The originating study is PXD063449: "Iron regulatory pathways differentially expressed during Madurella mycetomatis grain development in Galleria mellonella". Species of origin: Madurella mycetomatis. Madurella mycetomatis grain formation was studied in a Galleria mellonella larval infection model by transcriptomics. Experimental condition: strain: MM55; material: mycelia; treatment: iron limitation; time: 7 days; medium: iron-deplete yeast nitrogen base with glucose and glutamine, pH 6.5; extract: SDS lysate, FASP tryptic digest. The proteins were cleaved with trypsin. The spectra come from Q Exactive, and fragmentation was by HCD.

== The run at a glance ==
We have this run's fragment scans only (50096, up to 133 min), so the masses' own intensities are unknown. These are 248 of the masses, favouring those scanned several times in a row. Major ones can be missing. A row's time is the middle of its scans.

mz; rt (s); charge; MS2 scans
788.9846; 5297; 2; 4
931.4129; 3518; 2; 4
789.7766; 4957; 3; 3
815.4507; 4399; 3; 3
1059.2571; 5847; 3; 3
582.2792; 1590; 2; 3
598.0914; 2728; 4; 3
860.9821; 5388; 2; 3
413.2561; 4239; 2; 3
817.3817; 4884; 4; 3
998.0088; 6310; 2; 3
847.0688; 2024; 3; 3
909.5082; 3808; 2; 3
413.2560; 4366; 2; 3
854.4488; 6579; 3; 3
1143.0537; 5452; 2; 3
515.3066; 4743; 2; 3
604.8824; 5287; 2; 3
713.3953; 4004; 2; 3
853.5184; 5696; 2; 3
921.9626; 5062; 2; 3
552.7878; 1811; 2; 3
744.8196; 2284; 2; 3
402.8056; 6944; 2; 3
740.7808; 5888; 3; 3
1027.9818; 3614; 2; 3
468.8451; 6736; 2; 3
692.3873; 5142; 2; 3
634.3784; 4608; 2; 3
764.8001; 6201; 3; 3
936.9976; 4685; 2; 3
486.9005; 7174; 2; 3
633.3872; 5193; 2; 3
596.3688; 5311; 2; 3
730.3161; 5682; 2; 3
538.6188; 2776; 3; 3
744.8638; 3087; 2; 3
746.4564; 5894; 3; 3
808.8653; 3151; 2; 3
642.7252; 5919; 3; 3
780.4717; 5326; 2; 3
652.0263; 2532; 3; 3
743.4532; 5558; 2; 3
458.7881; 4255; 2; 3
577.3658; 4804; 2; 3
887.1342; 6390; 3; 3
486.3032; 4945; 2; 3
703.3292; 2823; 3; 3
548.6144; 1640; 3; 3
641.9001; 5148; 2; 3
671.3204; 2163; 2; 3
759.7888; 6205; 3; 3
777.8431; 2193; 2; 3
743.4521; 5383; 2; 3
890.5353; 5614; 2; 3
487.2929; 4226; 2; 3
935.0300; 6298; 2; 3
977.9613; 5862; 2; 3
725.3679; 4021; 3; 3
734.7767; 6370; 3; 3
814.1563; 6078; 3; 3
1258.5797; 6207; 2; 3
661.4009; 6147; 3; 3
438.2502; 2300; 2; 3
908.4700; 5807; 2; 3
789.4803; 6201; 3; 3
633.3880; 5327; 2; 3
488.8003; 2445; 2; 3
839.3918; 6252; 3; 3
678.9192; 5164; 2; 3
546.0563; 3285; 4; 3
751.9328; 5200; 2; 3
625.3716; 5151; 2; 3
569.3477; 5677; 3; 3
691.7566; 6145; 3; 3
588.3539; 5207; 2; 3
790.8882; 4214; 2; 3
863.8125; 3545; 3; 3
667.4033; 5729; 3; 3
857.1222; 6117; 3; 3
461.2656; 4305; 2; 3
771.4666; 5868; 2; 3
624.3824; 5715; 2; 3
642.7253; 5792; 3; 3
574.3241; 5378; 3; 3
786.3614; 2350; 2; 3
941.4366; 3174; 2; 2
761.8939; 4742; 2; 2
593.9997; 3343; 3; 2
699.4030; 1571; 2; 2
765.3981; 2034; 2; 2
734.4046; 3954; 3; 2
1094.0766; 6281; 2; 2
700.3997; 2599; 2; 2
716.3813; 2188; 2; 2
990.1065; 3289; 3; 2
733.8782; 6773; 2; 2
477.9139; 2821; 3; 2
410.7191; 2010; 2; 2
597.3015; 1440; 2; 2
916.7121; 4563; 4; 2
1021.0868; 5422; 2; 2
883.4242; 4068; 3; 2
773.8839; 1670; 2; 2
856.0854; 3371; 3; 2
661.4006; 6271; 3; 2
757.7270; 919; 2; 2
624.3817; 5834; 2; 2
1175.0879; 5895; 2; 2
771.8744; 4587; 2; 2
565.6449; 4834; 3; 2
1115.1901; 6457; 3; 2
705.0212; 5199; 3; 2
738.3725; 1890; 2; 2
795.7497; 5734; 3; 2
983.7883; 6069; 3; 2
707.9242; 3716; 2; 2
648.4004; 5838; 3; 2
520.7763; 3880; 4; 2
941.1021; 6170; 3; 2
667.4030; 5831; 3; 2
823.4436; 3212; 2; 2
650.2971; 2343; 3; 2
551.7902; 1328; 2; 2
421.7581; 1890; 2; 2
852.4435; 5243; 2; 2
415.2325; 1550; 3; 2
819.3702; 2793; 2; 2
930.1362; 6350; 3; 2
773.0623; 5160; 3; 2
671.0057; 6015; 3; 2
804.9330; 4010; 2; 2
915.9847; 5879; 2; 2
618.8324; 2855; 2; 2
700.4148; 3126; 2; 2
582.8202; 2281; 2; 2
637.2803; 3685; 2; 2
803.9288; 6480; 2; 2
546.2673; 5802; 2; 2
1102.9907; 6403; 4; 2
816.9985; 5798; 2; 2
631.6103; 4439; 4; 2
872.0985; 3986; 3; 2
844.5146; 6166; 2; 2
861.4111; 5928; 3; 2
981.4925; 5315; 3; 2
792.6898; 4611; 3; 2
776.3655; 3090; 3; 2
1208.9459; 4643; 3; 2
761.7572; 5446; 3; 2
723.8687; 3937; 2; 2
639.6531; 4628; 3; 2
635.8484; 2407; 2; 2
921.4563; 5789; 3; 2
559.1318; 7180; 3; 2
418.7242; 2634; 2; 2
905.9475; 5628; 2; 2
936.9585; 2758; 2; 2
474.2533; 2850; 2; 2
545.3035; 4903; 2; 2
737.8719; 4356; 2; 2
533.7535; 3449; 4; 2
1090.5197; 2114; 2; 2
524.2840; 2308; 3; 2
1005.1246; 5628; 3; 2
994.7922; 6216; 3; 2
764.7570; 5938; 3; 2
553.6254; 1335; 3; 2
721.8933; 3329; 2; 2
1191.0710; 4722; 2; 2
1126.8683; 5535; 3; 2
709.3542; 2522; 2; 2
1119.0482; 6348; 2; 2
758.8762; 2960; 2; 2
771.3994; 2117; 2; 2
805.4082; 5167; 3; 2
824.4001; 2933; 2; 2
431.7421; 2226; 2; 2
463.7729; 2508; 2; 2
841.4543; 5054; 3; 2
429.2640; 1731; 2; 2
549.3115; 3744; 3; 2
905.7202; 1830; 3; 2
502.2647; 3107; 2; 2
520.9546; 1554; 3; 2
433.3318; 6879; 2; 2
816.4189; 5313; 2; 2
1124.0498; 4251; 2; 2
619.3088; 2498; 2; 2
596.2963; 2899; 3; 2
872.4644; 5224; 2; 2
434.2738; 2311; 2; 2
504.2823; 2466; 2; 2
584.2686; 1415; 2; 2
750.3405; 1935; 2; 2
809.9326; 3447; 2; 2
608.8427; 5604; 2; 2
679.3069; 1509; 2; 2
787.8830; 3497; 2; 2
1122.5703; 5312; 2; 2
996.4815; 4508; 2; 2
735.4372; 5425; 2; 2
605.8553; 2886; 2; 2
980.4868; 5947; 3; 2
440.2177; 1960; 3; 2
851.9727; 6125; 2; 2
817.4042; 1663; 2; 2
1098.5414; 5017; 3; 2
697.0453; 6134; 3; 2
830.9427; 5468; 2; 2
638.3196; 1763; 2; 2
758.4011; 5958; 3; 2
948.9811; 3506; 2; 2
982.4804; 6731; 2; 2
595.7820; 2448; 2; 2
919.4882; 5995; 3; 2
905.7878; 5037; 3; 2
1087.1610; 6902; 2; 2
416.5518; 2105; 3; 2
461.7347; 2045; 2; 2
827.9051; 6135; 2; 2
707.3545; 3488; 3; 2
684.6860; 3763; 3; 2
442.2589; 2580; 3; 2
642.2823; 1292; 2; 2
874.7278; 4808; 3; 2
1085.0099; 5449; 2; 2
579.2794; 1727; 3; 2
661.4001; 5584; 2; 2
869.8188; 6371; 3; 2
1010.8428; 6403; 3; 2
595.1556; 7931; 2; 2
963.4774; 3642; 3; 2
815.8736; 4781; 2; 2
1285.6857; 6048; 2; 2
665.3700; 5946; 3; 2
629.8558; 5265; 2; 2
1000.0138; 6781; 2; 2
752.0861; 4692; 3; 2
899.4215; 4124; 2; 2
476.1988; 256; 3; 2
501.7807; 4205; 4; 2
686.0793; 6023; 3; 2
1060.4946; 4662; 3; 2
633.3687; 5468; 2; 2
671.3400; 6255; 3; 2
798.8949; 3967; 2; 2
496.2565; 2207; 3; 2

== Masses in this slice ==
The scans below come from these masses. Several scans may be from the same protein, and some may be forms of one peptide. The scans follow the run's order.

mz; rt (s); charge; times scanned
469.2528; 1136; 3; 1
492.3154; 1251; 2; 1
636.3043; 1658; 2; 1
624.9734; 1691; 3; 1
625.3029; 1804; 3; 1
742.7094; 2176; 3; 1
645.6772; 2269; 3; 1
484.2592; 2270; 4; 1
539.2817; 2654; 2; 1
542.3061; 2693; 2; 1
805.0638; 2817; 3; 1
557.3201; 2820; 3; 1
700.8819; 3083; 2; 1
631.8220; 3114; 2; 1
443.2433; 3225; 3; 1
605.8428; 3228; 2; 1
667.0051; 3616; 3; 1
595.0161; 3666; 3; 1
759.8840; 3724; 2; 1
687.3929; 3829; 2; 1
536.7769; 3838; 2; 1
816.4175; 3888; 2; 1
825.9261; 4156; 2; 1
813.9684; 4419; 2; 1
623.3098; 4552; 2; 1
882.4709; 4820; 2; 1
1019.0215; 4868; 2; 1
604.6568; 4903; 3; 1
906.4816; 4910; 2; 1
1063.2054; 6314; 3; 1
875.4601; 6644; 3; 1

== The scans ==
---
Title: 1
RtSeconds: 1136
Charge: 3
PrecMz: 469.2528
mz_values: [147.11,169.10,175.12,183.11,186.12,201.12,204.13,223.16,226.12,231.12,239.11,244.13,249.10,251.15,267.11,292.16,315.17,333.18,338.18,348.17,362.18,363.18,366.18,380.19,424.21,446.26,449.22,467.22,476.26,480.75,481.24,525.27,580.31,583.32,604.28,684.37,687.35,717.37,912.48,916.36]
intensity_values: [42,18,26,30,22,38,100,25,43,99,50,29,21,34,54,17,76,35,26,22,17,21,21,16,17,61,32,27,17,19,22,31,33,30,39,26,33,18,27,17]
Interpreted peaks: 147.11 is y1 | 204.13 is y2 | 333.18 is y3 | 446.26 is y4 | 583.32 is y5 | 292.16 is y5 2+ | 684.37 is y6 | 912.48 is y8 | 525.27 is y9 2+ | 480.75 is b8 2+ | 186.12 is y2-H2O | 315.17 is y3-H2O | 476.26 is b4-H2O | 201.12 is a2 | 223.16 is int. HL-CO | 239.11 is int. TH | 244.13 is int. DK | 249.10 is int. HE-H2O | 251.15 is int. HL | 267.11 is int. HE | 338.18 is int. VTH | 348.17 is int. HEV-H2O | 362.18 is int. HLE-H2O | 366.18 is int. HEV | 380.19 is int. HLE | 467.22 is int. HEVT | 481.24 is int. THLE
Putative peptide: LDKHEVTHLEGK [high, 99%]
Source protein: Isoleucine--tRNA ligase, cytoplasmic (MMYC01_202023, A0A175WCW8)

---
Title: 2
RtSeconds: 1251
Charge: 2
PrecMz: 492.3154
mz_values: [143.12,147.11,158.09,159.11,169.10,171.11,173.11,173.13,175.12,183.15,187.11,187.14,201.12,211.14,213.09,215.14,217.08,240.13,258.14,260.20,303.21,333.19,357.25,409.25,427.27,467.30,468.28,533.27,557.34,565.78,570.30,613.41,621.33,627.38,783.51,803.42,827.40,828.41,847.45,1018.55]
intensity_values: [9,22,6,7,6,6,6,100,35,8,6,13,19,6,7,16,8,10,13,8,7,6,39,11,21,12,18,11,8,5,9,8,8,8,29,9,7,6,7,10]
Interpreted peaks: 147.11 is y1 | 260.20 is y2 | 357.25 is y3 | 613.41 is y5 | 783.51 is y7 | 201.12 is b2 | 258.14 is b3 | 627.38 is b6 | 467.30 is y4-H2O | 468.28 is y4-NH3 | 240.13 is b3-H2O | 173.13 is a2 | 143.12 is int. GL-CO | 171.11 is int. GL | 183.15 is int. PL-CO | 211.14 is int. PL | 427.27 is int. GLKQ
Putative peptide: TVGLKQPLK [high, 99%]
Source protein: Isoleucine--tRNA ligase, cytoplasmic (MMYC01_202023, A0A175WCW8)

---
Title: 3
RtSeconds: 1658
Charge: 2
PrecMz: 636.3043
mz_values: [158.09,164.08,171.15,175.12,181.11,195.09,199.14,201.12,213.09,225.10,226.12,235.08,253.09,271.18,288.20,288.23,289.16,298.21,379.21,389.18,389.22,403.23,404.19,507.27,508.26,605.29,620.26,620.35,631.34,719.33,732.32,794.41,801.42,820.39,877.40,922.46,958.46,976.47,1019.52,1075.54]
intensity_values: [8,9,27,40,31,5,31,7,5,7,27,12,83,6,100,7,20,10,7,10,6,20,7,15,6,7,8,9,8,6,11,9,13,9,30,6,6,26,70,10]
Interpreted peaks: 175.12 is y1 | 288.20 is y2 | 403.23 is y3 | 631.34 is y5 | 794.41 is y6 | 922.46 is y7 | 1019.52 is y8 | 253.09 is b2 | 158.09 is y1-NH3 | 271.18 is y2-NH3 | 235.08 is b2-H2O | 225.10 is a2 | 213.09 is int. DP | 226.12 is int. PQ | 732.32 is int. PQYLDD
Putative peptide: HDPQYLDDIR [high, 99%]
Source protein: Isoleucine--tRNA ligase, cytoplasmic (MMYC01_202023, A0A175WCW8)

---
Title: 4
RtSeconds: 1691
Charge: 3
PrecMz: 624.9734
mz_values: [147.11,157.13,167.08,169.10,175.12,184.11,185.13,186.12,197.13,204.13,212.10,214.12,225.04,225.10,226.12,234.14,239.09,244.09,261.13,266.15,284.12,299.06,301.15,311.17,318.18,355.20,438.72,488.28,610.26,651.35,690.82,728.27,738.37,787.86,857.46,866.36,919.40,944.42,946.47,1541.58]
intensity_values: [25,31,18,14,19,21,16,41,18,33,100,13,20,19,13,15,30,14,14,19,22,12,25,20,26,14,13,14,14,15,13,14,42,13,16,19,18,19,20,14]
Interpreted peaks: 147.11 is y1 | 204.13 is y2 | 318.18 is y3 | 488.28 is y5 | 651.35 is y6 | 738.37 is y7 | 946.47 is y9 | 185.13 is b2 | 186.12 is y2-H2O | 301.15 is y3-NH3 | 787.86 is y15-NH3 2+ | 157.13 is a2 | 311.17 is int. PNV
Putative peptide: ALPNVTSDEAHSYAVNGK [fairly high, 90%]
Source protein: Isoleucine--tRNA ligase, cytoplasmic (MMYC01_202023, A0A175WCW8)

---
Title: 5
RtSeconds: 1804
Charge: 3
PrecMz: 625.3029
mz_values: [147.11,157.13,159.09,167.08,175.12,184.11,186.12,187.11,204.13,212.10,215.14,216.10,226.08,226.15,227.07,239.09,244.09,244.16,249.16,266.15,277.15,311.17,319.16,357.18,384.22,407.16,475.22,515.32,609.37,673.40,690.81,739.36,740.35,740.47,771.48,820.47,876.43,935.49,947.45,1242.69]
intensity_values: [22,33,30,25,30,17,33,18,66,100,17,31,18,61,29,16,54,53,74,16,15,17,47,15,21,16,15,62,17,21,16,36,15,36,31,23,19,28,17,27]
Against scan 4, this peptide measures about 0.99 Da heavier. Shared peaks include that scan's y1 and y2. Shifted by that mass: that scan's y3 to 319.16, y7 to 739.36, y9 to 947.45.
Interpreted peaks: 147.11 is y1 | 204.13 is y2 | 319.16 is y3 | 739.36 is y7 | 947.45 is y9 | 186.12 is y2-H2O | 187.11 is y2-NH3 | 157.13 is a2 | 311.17 is int. PNV
Putative peptide: ALPNVTSDEAHSYAVN(+0.98)GK [fairly high, 90%]
Source protein: Isoleucine--tRNA ligase, cytoplasmic (MMYC01_202023, A0A175WCW8)

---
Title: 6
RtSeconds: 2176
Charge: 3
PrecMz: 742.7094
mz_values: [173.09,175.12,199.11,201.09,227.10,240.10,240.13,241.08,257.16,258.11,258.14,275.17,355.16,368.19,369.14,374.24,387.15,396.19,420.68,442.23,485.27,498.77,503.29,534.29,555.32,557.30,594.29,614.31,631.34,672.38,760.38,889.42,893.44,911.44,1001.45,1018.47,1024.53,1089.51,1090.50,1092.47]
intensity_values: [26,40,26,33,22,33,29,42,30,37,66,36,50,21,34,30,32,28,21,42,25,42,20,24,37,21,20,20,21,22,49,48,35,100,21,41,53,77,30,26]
Interpreted peaks: 275.17 is y2 | 374.24 is y3 | 503.29 is y4 | 631.34 is y5 | 760.38 is y6 | 889.42 is y7 | 1018.47 is y8 | 1089.51 is y9 | 911.44 is b8 | 1024.53 is b9 | 257.16 is y2-H2O | 258.14 is y2-NH3 | 485.27 is y4-H2O | 614.31 is y5-NH3 | 1001.45 is y8-NH3 | 893.44 is b8-H2O | 173.09 is int. AE-CO | 199.11 is int. PE-CO | 201.09 is int. AE | 227.10 is int. PE | 240.10 is int. EQ-H2O | 258.11 is int. EQ | 355.16 is int. PEQ | 369.14 is int. EEQ-H2O | 387.15 is int. EEQ
Putative peptide: IPEQKEEGIIAEEEQEVQK [high, 99%]
Source protein: Isoleucine--tRNA ligase, cytoplasmic (MMYC01_202023, A0A175WCW8)

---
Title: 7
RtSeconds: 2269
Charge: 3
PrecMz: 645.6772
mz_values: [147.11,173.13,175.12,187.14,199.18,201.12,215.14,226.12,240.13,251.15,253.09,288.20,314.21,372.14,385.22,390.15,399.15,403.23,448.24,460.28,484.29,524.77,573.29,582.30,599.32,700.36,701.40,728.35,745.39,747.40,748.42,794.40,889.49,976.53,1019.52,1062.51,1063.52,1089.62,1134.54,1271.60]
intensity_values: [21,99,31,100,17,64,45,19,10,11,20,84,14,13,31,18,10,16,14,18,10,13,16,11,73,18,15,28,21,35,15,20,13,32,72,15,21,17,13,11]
Interpreted peaks: 175.12 is y1 | 288.20 is y2 | 403.23 is y3 | 794.40 is y6 | 1019.52 is y8 | 1134.54 is y9 | 1271.60 is y10 | 215.14 is b2 | 314.21 is b3 | 385.22 is y3-H2O | 187.14 is a2 | 226.12 is int. PQ | 251.15 is int. IH | 253.09 is int. HD | 390.15 is int. HHD
Putative peptide: TLVVIHHDPQYLDDIR isolated at M+1 [high, 99%]
Source protein: Isoleucine--tRNA ligase, cytoplasmic (MMYC01_202023, A0A175WCW8)

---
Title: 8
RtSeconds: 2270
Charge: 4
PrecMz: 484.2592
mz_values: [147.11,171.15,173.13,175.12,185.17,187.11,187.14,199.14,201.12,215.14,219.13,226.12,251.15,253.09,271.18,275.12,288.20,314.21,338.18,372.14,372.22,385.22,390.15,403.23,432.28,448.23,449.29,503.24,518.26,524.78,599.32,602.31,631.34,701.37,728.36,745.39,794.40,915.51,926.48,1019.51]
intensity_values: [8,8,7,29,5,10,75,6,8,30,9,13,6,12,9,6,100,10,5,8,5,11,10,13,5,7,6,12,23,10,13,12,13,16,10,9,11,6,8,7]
Compared with scan 3, this peptide measures about 662.41 Da heavier. The peaks in common include that scan's y1, y2, y3, y5, y6 and y8. Moved by the same mass: that scan's b2 to 915.51 (b8 here).
Interpreted peaks: 175.12 is y1 | 288.20 is y2 | 403.23 is y3 | 518.26 is y4 | 631.34 is y5 | 794.40 is y6 | 1019.51 is y8 | 215.14 is b2 | 314.21 is b3 | 915.51 is b8 | 271.18 is y2-NH3 | 385.22 is y3-H2O | 187.14 is a2 | 171.15 is int. VV-CO | 199.14 is int. VV | 226.12 is int. PQ | 251.15 is int. IH | 253.09 is int. HD | 275.12 is int. HH | 390.15 is int. HHD | 449.29 is int. VVIH | 503.24 is int. IHHD
Putative peptide: TLVVIHHDPQYLDDIR [high, 99%]
Source protein: Isoleucine--tRNA ligase, cytoplasmic (MMYC01_202023, A0A175WCW8)

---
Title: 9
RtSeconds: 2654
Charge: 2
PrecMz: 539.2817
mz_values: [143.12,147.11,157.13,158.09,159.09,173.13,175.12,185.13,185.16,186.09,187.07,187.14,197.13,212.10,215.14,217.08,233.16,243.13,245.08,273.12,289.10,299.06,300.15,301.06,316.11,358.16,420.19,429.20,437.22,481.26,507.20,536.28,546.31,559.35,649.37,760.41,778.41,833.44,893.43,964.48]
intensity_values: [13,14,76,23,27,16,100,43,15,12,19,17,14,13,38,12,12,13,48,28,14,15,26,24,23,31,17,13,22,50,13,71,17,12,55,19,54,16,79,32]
Interpreted peaks: 175.12 is y1 | 437.22 is y3 | 536.28 is y4 | 649.37 is y5 | 778.41 is y6 | 893.43 is y7 | 964.48 is y8 | 185.13 is b2 | 300.15 is b3 | 429.20 is b4 | 158.09 is y1-NH3 | 273.12 is y2-NH3 | 420.19 is y3-NH3 | 760.41 is y6-H2O | 157.13 is a2 | 187.07 is int. AD | 215.14 is int. EI-CO | 217.08 is int. DE-CO | 243.13 is int. EI | 245.08 is int. DE | 316.11 is int. ADE | 358.16 is int. DEI
Putative peptide: LADEIVFDR [high, 99%]
Source protein: DNA damage-binding protein 1 (MMYC01_210506, A0A175VNG2)

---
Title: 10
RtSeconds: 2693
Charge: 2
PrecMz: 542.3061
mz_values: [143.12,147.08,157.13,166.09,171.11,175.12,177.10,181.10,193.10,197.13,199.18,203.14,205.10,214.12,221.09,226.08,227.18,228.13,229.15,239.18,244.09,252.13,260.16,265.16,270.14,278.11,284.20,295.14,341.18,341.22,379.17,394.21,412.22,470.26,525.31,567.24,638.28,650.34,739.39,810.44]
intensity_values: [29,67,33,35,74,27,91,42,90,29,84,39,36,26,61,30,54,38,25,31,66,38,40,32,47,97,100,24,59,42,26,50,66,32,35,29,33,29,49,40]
Interpreted peaks: nothing assigned
Putative peptide: unknown

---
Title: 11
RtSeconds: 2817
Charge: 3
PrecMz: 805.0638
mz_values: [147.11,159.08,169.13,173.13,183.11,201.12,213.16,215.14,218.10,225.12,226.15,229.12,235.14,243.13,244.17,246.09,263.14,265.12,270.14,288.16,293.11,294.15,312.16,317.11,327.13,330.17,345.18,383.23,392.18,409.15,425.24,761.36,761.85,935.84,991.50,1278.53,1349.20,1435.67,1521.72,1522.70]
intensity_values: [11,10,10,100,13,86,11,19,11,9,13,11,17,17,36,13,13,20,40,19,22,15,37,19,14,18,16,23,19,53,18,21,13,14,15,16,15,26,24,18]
Interpreted peaks: 147.11 is y1 | 244.17 is y2 | 991.50 is y9 | 1521.72 is y15 | 761.36 is y15 2+ | 201.12 is b2 | 288.16 is b3 | 226.15 is y2-H2O | 183.11 is b2-H2O | 270.14 is b3-H2O | 383.23 is b4-H2O | 173.13 is a2 | 213.16 is int. LV | 229.12 is int. VE | 235.14 is int. YV-CO | 263.14 is int. YV | 265.12 is int. EY-CO | 293.11 is int. EY | 317.11 is int. SGGD | 392.18 is int. VEY
Putative peptide: SISLVEYVSGGDVDENKSSTTPK isolated at M+1 [fairly high, 90%]
Source protein: DNA damage-binding protein 1 (MMYC01_210506, A0A175VNG2)

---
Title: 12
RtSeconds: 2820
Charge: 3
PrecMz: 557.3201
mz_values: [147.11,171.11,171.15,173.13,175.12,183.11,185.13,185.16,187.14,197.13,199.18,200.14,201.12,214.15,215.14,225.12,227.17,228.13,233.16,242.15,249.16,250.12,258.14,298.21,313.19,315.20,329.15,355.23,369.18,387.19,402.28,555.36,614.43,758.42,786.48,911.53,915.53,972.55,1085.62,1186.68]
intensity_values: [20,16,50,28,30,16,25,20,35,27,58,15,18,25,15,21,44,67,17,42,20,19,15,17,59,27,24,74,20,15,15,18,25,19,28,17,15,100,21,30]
Interpreted peaks: 175.12 is y1 | 402.28 is y3 | 614.43 is y5 | 786.48 is y7 | 915.53 is y8 | 972.55 is y9 | 1085.62 is y10 | 1186.68 is y11 | 171.15 is a2 | 387.19 is int. DGIT
Putative peptide: VVDGITLGEGDLVVKR [high, 99%]
Source protein: Isoleucine--tRNA ligase, cytoplasmic (MMYC01_202023, A0A175WCW8)

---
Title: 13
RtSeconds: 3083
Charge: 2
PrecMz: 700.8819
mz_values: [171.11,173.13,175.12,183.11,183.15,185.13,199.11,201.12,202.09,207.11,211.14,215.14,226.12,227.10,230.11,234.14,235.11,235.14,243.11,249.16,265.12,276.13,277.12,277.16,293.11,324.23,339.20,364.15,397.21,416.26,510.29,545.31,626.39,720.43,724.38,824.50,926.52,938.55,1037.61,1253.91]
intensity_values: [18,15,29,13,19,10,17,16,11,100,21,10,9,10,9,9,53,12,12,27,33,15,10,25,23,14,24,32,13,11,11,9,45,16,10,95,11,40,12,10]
Interpreted peaks: 175.12 is y1 | 416.26 is y3 | 626.39 is y5 | 824.50 is y7 | 1037.61 is y9 | 235.11 is b2 | 364.15 is b3 | 207.11 is a2 | 171.11 is int. PT-CO | 183.15 is int. PI-CO | 199.11 is int. PT | 211.14 is int. PI | 277.12 is int. FE | 339.20 is int. PIQ
Putative peptide: SFEVNPTPIQIR [high, 99%]
Source protein: tRNA pseudouridine synthase 1 (MMYC01_206785, A0A175W2S6)

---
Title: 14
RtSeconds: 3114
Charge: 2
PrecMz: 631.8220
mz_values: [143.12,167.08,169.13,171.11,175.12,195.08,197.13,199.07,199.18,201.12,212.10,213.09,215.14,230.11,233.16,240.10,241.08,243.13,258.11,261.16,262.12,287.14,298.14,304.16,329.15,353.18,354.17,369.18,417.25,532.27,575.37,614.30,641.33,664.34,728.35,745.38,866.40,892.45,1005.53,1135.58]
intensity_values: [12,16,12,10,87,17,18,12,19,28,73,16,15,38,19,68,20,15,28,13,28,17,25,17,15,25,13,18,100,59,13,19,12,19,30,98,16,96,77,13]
Interpreted peaks: 175.12 is y1 | 304.16 is y2 | 417.25 is y3 | 532.27 is y4 | 745.38 is y6 | 892.45 is y7 | 1005.53 is y8 | 258.11 is b2 | 287.14 is y2-NH3 | 728.35 is y6-NH3 | 240.10 is b2-H2O | 241.08 is b2-NH3 | 353.18 is b3-H2O | 354.17 is b3-NH3 | 614.30 is b5-H2O | 230.11 is a2 | 215.14 is int. EL-CO | 233.16 is int. LF-CO | 243.13 is int. EL | 261.16 is int. LF | 262.12 is int. FN | 329.15 is int. NVD
Putative peptide: QELFNVDIER [high, 99%]
Source protein: Isoleucine--tRNA ligase, cytoplasmic (MMYC01_202023, A0A175WCW8)

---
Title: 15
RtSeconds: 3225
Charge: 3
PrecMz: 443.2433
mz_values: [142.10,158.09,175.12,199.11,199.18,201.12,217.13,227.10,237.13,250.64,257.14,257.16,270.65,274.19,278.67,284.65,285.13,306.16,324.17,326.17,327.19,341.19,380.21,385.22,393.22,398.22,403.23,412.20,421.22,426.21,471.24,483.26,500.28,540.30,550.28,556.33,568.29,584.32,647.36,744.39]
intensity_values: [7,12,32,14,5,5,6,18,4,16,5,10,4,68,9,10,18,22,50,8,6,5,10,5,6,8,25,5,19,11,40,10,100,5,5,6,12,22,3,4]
Interpreted peaks: 175.12 is y1 | 274.19 is y2 | 403.23 is y3 | 500.28 is y4 | 250.64 is y4 2+ | 647.36 is y5 | 324.17 is b3 | 471.24 is b4 | 584.32 is b5 | 341.19 is b6 2+ | 158.09 is y1-NH3 | 257.16 is y2-NH3 | 385.22 is y3-H2O | 483.26 is y4-NH3 | 306.16 is b3-H2O | 556.33 is a5 | 199.11 is int. PE-CO | 227.10 is int. PE | 237.13 is int. VH | 257.14 is int. HF-CO | 285.13 is int. HF | 326.17 is int. PEV | 398.22 is int. HFL
Putative peptide: SVHFLPFPEVR [high, 99%]
Source protein: Isoleucine--tRNA ligase, cytoplasmic (MMYC01_202023, A0A175WCW8)

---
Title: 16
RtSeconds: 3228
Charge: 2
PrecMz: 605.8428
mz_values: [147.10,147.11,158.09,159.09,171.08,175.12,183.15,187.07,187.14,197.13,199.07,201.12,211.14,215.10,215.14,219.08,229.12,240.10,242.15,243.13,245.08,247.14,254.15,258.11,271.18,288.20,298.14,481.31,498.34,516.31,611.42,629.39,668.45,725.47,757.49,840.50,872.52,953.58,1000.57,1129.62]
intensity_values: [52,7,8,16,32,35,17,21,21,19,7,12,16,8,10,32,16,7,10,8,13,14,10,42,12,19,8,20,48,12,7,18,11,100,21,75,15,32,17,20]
Interpreted peaks: 175.12 is y1 | 288.20 is y2 | 498.34 is y4 | 611.42 is y5 | 668.45 is y6 | 725.47 is y7 | 840.50 is y8 | 953.58 is y9 | 258.11 is b3 | 158.09 is y1-NH3 | 271.18 is y2-NH3 | 481.31 is y4-NH3 | 240.10 is b3-H2O | 183.15 is int. LP-CO | 187.07 is int. GE | 201.12 is int. LD-CO | 211.14 is int. LP | 215.14 is int. EL-CO | 229.12 is int. LD | 243.13 is int. EL
Putative peptide: AGELDGGLPIIR [high, 99%]
Source protein: H(+)/Cl(-) exchange transporter 3 (MMYC01_208489, A0A175VT11)

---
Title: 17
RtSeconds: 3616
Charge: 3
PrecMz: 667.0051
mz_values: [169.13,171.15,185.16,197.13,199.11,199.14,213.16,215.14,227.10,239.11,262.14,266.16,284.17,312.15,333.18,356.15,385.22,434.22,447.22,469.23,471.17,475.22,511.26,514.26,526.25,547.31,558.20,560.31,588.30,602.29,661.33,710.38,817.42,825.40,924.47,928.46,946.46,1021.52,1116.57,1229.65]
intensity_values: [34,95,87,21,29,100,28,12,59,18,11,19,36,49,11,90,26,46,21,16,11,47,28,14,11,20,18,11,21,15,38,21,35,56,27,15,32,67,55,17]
Interpreted peaks: 284.17 is y2 | 385.22 is y3 | 514.26 is y4 | 661.33 is y5 | 817.42 is y7 | 946.46 is y8 | 1116.57 is y10 | 1229.65 is y11 | 213.16 is b2 | 266.16 is y2-H2O | 928.46 is y8-H2O | 185.16 is a2 | 356.15 is int. PEE | 469.23 is int. PEEI | 471.17 is int. DPEE | 526.25 is int. PEEIG
Putative peptide: VLSDPEEIGIEGVFETHK [high, 99%]
Source protein: Isoleucine--tRNA ligase, cytoplasmic (MMYC01_202023, A0A175WCW8)

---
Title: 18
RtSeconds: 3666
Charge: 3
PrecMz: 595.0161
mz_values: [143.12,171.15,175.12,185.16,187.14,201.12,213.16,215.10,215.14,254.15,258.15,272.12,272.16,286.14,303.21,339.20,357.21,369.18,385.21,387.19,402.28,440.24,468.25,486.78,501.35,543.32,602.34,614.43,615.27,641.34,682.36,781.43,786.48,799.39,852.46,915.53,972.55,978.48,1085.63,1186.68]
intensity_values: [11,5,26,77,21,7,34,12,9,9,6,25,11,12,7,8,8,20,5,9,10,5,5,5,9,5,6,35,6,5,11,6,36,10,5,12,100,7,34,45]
Compared with scan 12, the neutral mass is about 113.09 Da heavier. Shared peaks include that scan's y1, y3, y5, y7, y8, y9, y10 and y11.
Interpreted peaks: 175.12 is y1 | 303.21 is y2 | 402.28 is y3 | 501.35 is y4 | 614.43 is y5 | 786.48 is y7 | 915.53 is y8 | 972.55 is y9 | 486.78 is y9 2+ | 1085.63 is y10 | 543.32 is y10 2+ | 1186.68 is y11 | 213.16 is b2 | 185.16 is a2 | 187.14 is int. IT-CO | 215.10 is int. VD | 215.14 is int. IT | 254.15 is int. GIT-H2O | 272.12 is int. VDG | 272.16 is int. GIT | 286.14 is int. DGI | 385.21 is int. VDGI | 387.19 is int. DGIT
Putative peptide: LVVDGITLGEGDLVVKR [high, 99%]
Source protein: Isoleucine--tRNA ligase, cytoplasmic (MMYC01_202023, A0A175WCW8)

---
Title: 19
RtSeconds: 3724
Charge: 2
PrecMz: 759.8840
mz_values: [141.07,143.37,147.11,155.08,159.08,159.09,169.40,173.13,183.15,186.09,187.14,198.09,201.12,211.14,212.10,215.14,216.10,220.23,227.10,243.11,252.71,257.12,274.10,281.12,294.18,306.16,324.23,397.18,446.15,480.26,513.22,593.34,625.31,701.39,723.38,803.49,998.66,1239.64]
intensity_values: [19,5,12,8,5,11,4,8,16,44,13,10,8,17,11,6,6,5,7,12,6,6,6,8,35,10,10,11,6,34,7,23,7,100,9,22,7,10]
Interpreted peaks: 147.11 is y1 | 294.18 is y2 | 480.26 is y3 | 593.34 is y4 | 803.49 is y6 | 186.09 is b3 | 257.12 is b4 | 397.18 is b6-H2O | 198.09 is int. GTG-H2O | 216.10 is int. GTG | 274.10 is int. TGD | 324.23 is int. PII | 159.09 is Imm-W
Putative peptide: GGAAGTGDEPIIWFK [high, 99%]
Source protein: Ubiquitin carboxyl-terminal hydrolase (MMYC01_206084, A0A175W157)

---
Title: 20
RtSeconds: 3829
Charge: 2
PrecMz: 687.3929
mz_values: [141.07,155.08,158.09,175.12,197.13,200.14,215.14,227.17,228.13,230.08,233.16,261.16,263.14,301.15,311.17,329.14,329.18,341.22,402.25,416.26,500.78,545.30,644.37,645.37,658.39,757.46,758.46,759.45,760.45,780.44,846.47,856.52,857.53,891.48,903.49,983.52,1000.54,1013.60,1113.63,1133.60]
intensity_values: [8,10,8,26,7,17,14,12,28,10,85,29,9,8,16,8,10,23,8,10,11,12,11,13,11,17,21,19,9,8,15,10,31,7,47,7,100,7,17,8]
Interpreted peaks: 175.12 is y1 | 416.26 is y3 | 545.30 is y4 | 658.39 is y5 | 846.47 is y7 | 903.49 is y8 | 1000.54 is y9 | 500.78 is y9 2+ | 1113.63 is y10 | 261.16 is b2 | 158.09 is y1-NH3 | 983.52 is y9-NH3 | 233.16 is a2 | 155.08 is int. PG | 197.13 is int. TL-H2O | 215.14 is int. TL | 227.17 is int. IL
Putative peptide: FILPGSTLEQLR [high, 99%]
Source protein: Ubiquitin carboxyl-terminal hydrolase (MMYC01_206084, A0A175W157)

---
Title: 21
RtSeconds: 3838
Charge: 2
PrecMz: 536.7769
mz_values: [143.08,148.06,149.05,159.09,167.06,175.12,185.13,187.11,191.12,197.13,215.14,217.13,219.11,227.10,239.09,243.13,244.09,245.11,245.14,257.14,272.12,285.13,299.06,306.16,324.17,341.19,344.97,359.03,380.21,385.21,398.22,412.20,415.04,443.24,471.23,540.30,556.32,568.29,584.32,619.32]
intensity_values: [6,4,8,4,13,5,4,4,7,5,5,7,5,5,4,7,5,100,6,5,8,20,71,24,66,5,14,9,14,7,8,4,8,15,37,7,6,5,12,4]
Compared with scan 15, the neutral mass is about 255.17 Da lighter. Shared peaks include scan 15's b3, b4, b5 and b6 2+. Moved by the same mass: scan 15's y3 to 148.06 (y1 here), y4 to 245.11 (y2 here).
Interpreted peaks: 148.06 is y1 | 245.11 is y2 | 187.11 is b2 | 324.17 is b3 | 471.23 is b4 | 584.32 is b5 | 341.19 is b6 2+ | 227.10 is y2-H2O | 306.16 is b3-H2O | 443.24 is a4 | 556.32 is a5 | 257.14 is int. HF-CO | 285.13 is int. HF | 398.22 is int. HFL
Putative peptide: SVHFLPFPE [high, 99%]
Source protein: Isoleucine--tRNA ligase, cytoplasmic (MMYC01_202023, A0A175WCW8)

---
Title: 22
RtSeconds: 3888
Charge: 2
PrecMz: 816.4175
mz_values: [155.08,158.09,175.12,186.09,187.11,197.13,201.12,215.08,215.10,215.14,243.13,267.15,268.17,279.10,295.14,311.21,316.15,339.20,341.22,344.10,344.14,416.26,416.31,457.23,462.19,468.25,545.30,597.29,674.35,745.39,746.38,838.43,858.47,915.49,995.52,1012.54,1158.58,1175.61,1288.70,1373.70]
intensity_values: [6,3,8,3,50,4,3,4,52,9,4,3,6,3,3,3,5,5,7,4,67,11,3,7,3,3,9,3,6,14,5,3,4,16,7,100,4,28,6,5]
Interpreted peaks: 175.12 is y1 | 416.26 is y4 | 545.30 is y5 | 674.35 is y6 | 745.39 is y7 | 858.47 is y8 | 915.49 is y9 | 1012.54 is y10 | 1175.61 is y11 | 1288.70 is y12 | 215.10 is b2 | 344.14 is b3 | 457.23 is b4 | 158.09 is y1-NH3 | 995.52 is y10-NH3 | 1158.58 is y11-NH3 | 187.11 is a2 | 316.15 is a3 | 155.08 is int. PG | 243.13 is int. EI | 268.17 is int. PGL | 339.20 is int. PGLA | 468.25 is int. PGLAE | 597.29 is int. PGLAEE
Putative peptide: DVEIYPGLAEEGLAR [high, 99%]
Source protein: Isoleucine--tRNA ligase, cytoplasmic (MMYC01_202023, A0A175WCW8)

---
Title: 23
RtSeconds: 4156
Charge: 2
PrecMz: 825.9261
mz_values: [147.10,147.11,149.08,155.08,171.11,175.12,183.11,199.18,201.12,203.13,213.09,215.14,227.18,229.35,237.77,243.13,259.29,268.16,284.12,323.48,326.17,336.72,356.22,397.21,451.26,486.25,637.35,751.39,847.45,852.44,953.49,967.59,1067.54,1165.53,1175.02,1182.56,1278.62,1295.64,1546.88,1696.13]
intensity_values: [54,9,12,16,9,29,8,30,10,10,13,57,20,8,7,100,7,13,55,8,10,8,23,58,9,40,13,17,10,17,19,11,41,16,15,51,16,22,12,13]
Interpreted peaks: 175.12 is y1 | 451.26 is y3 | 637.35 is y4 | 751.39 is y5 | 852.44 is y6 | 953.49 is y7 | 1067.54 is y8 | 1182.56 is y9 | 1295.64 is y10 | 243.13 is b2 | 356.22 is b3 | 1165.53 is y9-NH3 | 1278.62 is y10-NH3 | 215.14 is a2 | 199.18 is int. LI-CO | 227.18 is int. LI
Putative peptide: LELIDNTTNWYIR [high, 99%]
Source protein: Isoleucine--tRNA ligase, cytoplasmic (MMYC01_202023, A0A175WCW8)

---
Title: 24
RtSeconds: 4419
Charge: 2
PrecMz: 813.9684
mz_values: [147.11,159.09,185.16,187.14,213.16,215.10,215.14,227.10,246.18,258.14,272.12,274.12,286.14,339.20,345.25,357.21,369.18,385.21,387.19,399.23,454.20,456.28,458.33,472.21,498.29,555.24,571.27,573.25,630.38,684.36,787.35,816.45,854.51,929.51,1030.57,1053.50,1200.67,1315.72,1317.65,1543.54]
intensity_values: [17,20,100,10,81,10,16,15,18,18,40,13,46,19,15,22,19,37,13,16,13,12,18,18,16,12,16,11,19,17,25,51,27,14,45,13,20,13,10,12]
Compared with scan 18, the neutral mass is about 156.10 Da lighter. The peaks in common include that scan's b2. Moved by the same mass: that scan's y2 to 147.11 (y1 here), y3 to 246.18 (y2 here), y4 to 345.25 (y3 here), y5 to 458.33 (y4 here), y7 to 630.38 (y6 here).
Interpreted peaks: 147.11 is y1 | 246.18 is y2 | 345.25 is y3 | 458.33 is y4 | 630.38 is y6 | 816.45 is y8 | 1030.57 is y10 | 1200.67 is y12 | 1315.72 is y13 | 213.16 is b2 | 185.16 is a2 | 187.14 is int. IT-CO | 215.10 is int. VD | 215.14 is int. IT | 272.12 is int. VDG | 286.14 is int. DGI | 385.21 is int. VDGI | 387.19 is int. DGIT
Putative peptide: LVVDGITLGEGDLVVK [high, 99%]
Source protein: Isoleucine--tRNA ligase, cytoplasmic (MMYC01_202023, A0A175WCW8)

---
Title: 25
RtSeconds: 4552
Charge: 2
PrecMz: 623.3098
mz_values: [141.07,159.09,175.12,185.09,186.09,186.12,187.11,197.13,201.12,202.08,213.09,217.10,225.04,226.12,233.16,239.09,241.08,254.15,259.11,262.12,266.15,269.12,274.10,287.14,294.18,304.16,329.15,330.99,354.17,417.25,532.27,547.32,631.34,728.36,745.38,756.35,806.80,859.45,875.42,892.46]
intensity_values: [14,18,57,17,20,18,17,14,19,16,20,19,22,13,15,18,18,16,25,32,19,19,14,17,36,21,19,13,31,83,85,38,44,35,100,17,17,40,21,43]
Against scan 14, this peptide measures about 17.02 Da lighter. Shared peaks include scan 14's y1, y2, y3, y4 and y6. Moved by the same mass: that scan's b2 to 241.08.
Interpreted peaks: 175.12 is y1 | 304.16 is y2 | 417.25 is y3 | 532.27 is y4 | 631.34 is y5 | 745.38 is y6 | 241.08 is b2 | 354.17 is b3 | 287.14 is y2-NH3 | 728.36 is y6-NH3 | 875.42 is y7-NH3 | 213.09 is a2 | 262.12 is int. FN | 329.15 is int. NVD
Putative peptide: (-17.03)-QELFNVDIER [high, 99%]
Source protein: Isoleucine--tRNA ligase, cytoplasmic (MMYC01_202023, A0A175WCW8)

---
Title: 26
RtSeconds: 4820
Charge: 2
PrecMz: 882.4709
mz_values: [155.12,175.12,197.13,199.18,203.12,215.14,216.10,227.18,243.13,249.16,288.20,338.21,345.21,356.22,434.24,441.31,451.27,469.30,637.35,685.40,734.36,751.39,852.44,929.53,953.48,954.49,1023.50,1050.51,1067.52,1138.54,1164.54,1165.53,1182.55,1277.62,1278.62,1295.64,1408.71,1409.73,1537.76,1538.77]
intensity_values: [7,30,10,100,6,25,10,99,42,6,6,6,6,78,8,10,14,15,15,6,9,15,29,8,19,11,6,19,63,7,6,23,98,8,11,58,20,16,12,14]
Compared with scan 23, this peptide measures about 113.09 Da heavier. Shared peaks include scan 23's y3, y4, y5, y6, y7, y8, y9 and y10. Moved by the same mass: scan 23's b2 to 356.22 (b3 here), b3 to 469.30 (b4 here).
Interpreted peaks: 175.12 is y1 | 288.20 is y2 | 451.27 is y3 | 637.35 is y4 | 751.39 is y5 | 852.44 is y6 | 953.48 is y7 | 1067.52 is y8 | 1182.55 is y9 | 1295.64 is y10 | 1408.71 is y11 | 1537.76 is y12 | 227.18 is b2 | 356.22 is b3 | 469.30 is b4 | 434.24 is y3-NH3 | 734.36 is y5-NH3 | 1050.51 is y8-NH3 | 1164.54 is y9-H2O | 1165.53 is y9-NH3 | 1277.62 is y10-H2O | 1278.62 is y10-NH3 | 338.21 is b3-H2O | 199.18 is a2 | 441.31 is a4 | 215.14 is int. LE-CO | 216.10 is int. NT | 243.13 is int. LE | 1538.77 is y12 13C
Putative peptide: LLELIDNTTNWYIR [high, 99%]
Source protein: Isoleucine--tRNA ligase, cytoplasmic (MMYC01_202023, A0A175WCW8)

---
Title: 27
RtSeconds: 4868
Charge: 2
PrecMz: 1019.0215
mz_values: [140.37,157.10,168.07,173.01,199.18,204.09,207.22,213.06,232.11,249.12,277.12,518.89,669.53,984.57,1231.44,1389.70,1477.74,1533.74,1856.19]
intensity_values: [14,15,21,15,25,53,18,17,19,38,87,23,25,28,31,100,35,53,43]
Interpreted peaks: 1389.70 is y12 | 1533.74 is y14 | 277.12 is b2 | 249.12 is a2
Putative peptide: EFLLGSPSSTELVEC(+57.02)VIR isolated at M+1 [low, 60%]
Source protein: DNA damage-binding protein 1 (MMYC01_210506, A0A175VNG2), if the peptide is right

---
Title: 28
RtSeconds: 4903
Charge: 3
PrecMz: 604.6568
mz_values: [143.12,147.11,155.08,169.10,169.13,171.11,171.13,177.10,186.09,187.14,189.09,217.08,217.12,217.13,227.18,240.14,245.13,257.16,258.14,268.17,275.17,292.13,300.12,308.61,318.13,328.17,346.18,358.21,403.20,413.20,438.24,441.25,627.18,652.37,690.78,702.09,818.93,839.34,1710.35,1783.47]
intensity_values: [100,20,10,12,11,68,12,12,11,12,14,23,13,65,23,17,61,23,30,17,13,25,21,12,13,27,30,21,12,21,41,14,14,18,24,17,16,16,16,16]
Interpreted peaks: 147.11 is y1 | 275.17 is y2 | 438.24 is y3 | 171.11 is b2 | 257.16 is y2-H2O | 258.14 is y2-NH3 | 143.12 is a2 | 300.12 is int. TDT-H2O | 318.13 is int. TDT | 328.17 is int. PFT-H2O | 346.18 is int. PFT | 358.21 is int. PFL
Putative peptide: GLAPFTPFLTDTIYQK [fairly high, 90%]
Source protein: Isoleucine--tRNA ligase, cytoplasmic (MMYC01_202023, A0A175WCW8)

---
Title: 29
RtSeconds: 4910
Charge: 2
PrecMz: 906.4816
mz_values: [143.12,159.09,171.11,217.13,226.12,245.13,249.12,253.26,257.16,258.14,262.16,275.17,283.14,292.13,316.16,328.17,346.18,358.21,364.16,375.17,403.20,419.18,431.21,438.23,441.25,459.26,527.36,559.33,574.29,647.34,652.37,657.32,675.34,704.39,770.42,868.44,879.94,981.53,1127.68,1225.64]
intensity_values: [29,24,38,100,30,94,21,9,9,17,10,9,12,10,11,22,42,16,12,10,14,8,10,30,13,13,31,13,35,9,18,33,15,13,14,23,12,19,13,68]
Same neutral mass as scan 28, at another charge and at about the same time. Shared peaks include that scan's b2, y2 and y3.
Interpreted peaks: 275.17 is y2 | 438.23 is y3 | 652.37 is y5 | 868.44 is y7 | 981.53 is y8 | 1225.64 is y10 | 171.11 is b2 | 257.16 is y2-H2O | 258.14 is y2-NH3 | 143.12 is a2 | 328.17 is int. PFT-H2O | 346.18 is int. PFT | 358.21 is int. PFL | 459.26 is int. TPFL | 574.29 is int. PFLTD | 675.34 is int. PFLTDT
Putative peptide: GLAPFTPFLTDTIYQK [fairly high, 90%]
Source protein: Isoleucine--tRNA ligase, cytoplasmic (MMYC01_202023, A0A175WCW8)

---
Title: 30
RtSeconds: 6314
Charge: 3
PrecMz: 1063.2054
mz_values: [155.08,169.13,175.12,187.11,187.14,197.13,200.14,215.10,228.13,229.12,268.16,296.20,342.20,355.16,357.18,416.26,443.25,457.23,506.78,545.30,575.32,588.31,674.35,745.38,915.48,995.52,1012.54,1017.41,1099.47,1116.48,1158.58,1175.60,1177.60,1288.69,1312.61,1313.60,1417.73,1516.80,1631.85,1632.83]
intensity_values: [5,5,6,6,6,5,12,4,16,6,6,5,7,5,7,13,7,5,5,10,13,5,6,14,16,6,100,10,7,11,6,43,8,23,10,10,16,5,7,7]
Relative to scan 22, the neutral mass is about 1555.77 Da heavier. Recurring here: that scan's y1, y4, y5, y6, y7, y10, y11 and y12.
Interpreted peaks: 175.12 is y1 | 416.26 is y4 | 545.30 is y5 | 674.35 is y6 | 745.38 is y7 | 1012.54 is y10 | 506.78 is y10 2+ | 1175.60 is y11 | 588.31 is y11 2+ | 1288.69 is y12 | 1417.73 is y13 | 1516.80 is y14 | 228.13 is b2 | 357.18 is b3 | 1017.41 is b9 | 1116.48 is b10 | 995.52 is y10-NH3 | 1158.58 is y11-NH3 | 200.14 is a2 | 155.08 is int. PG | 187.11 is int. DV-CO | 215.10 is int. DV | 229.12 is int. LD | 268.16 is int. PGL | 342.20 is int. ILD | 443.25 is int. TILD | 457.23 is int. LDVE
Putative peptide: NLETNTDNDVLTILDVEIYPGLAEEGLAR [high, 99%]
Source protein: Isoleucine--tRNA ligase, cytoplasmic (MMYC01_202023, A0A175WCW8)

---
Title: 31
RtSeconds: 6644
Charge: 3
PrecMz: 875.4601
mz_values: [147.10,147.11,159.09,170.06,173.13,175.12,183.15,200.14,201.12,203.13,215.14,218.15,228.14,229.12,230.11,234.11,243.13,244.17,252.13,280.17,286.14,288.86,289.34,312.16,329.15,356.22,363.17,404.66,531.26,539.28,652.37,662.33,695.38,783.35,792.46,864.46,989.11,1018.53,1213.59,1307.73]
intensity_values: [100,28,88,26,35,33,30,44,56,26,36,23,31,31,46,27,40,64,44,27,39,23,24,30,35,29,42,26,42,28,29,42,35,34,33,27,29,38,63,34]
Interpreted peaks: nothing assigned
Putative peptide: not identified

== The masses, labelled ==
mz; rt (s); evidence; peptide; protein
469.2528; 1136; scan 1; LDKHEVTHLEGK; Isoleucine--tRNA ligase, cytoplasmic (A0A175WCW8)
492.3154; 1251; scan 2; TVGLKQPLK; Isoleucine--tRNA ligase, cytoplasmic (A0A175WCW8)
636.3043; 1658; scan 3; HDPQYLDDIR; Isoleucine--tRNA ligase, cytoplasmic (A0A175WCW8)
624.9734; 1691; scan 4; ALPNVTSDEAHSYAVNGK; Isoleucine--tRNA ligase, cytoplasmic (A0A175WCW8)
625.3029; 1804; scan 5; ALPNVTSDEAHSYAVN(+0.98)GK; Isoleucine--tRNA ligase, cytoplasmic (A0A175WCW8)
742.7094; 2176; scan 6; IPEQKEEGIIAEEEQEVQK; Isoleucine--tRNA ligase, cytoplasmic (A0A175WCW8)
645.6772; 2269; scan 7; TLVVIHHDPQYLDDIR isolated at M+1; Isoleucine--tRNA ligase, cytoplasmic (A0A175WCW8)
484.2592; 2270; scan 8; TLVVIHHDPQYLDDIR; Isoleucine--tRNA ligase, cytoplasmic (A0A175WCW8)
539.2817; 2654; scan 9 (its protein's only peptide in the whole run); LADEIVFDR; DNA damage-binding protein 1 (A0A175VNG2) (rests on one peptide)
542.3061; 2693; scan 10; unknown; -
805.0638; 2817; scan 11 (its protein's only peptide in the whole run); SISLVEYVSGGDVDENKSSTTPK isolated at M+1; DNA damage-binding protein 1 (A0A175VNG2) (rests on one peptide)
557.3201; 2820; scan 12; VVDGITLGEGDLVVKR; Isoleucine--tRNA ligase, cytoplasmic (A0A175WCW8)
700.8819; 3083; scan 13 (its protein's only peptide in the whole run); SFEVNPTPIQIR; tRNA pseudouridine synthase 1 (A0A175W2S6) (rests on one peptide)
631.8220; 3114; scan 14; QELFNVDIER; Isoleucine--tRNA ligase, cytoplasmic (A0A175WCW8)
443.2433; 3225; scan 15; SVHFLPFPEVR; Isoleucine--tRNA ligase, cytoplasmic (A0A175WCW8)
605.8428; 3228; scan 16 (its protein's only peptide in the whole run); AGELDGGLPIIR; H(+)/Cl(-) exchange transporter 3 (A0A175VT11) (rests on one peptide)
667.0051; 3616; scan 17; VLSDPEEIGIEGVFETHK; Isoleucine--tRNA ligase, cytoplasmic (A0A175WCW8)
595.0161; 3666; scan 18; LVVDGITLGEGDLVVKR; Isoleucine--tRNA ligase, cytoplasmic (A0A175WCW8)
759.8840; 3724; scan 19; GGAAGTGDEPIIWFK; Ubiquitin carboxyl-terminal hydrolase (A0A175W157)
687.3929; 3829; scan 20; FILPGSTLEQLR; Ubiquitin carboxyl-terminal hydrolase (A0A175W157)
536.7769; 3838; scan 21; SVHFLPFPE; Isoleucine--tRNA ligase, cytoplasmic (A0A175WCW8)
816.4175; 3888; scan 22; DVEIYPGLAEEGLAR; Isoleucine--tRNA ligase, cytoplasmic (A0A175WCW8)
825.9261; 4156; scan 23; LELIDNTTNWYIR; Isoleucine--tRNA ligase, cytoplasmic (A0A175WCW8)
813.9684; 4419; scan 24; LVVDGITLGEGDLVVK; Isoleucine--tRNA ligase, cytoplasmic (A0A175WCW8)
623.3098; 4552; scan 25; (-17.03)-QELFNVDIER; Isoleucine--tRNA ligase, cytoplasmic (A0A175WCW8)
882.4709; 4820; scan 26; LLELIDNTTNWYIR; Isoleucine--tRNA ligase, cytoplasmic (A0A175WCW8)
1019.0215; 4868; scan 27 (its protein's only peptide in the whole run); EFLLGSPSSTELVEC(+57.02)VIR isolated at M+1 (uncertain); DNA damage-binding protein 1 (A0A175VNG2), if the peptide is right (rests on one peptide)
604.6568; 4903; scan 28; GLAPFTPFLTDTIYQK; Isoleucine--tRNA ligase, cytoplasmic (A0A175WCW8)
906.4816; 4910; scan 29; GLAPFTPFLTDTIYQK; Isoleucine--tRNA ligase, cytoplasmic (A0A175WCW8)
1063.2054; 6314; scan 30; NLETNTDNDVLTILDVEIYPGLAEEGLAR; Isoleucine--tRNA ligase, cytoplasmic (A0A175WCW8)
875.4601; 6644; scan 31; unknown; -

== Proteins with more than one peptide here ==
- Scans 1, 2, 3, 4, 5, 6, 7, 8, 12, 14, 15, 17, 18, 21, 22, 23, 24, 25, 26, 28, 29 and 30: 18 peptides of Isoleucine--tRNA ligase, cytoplasmic (MMYC01_202023, A0A175WCW8). These scans cover residues 721-734, 766-781, 797-817, 837-861, 912-946, 956-984, 1011-1028 and 1039-1069 of its 1079 residues.
- Scans 9 and 11: 2 peptides of DNA damage-binding protein 1 (MMYC01_210506, A0A175VNG2). These scans cover residues 797-805 and 948-970 of its 1156 residues. Scan 27 may belong here too.
- Scans 19 and 20: 2 peptides of Ubiquitin carboxyl-terminal hydrolase (MMYC01_206084, A0A175W157). These scans cover residues 83-97 and 121-132 of its 250 residues.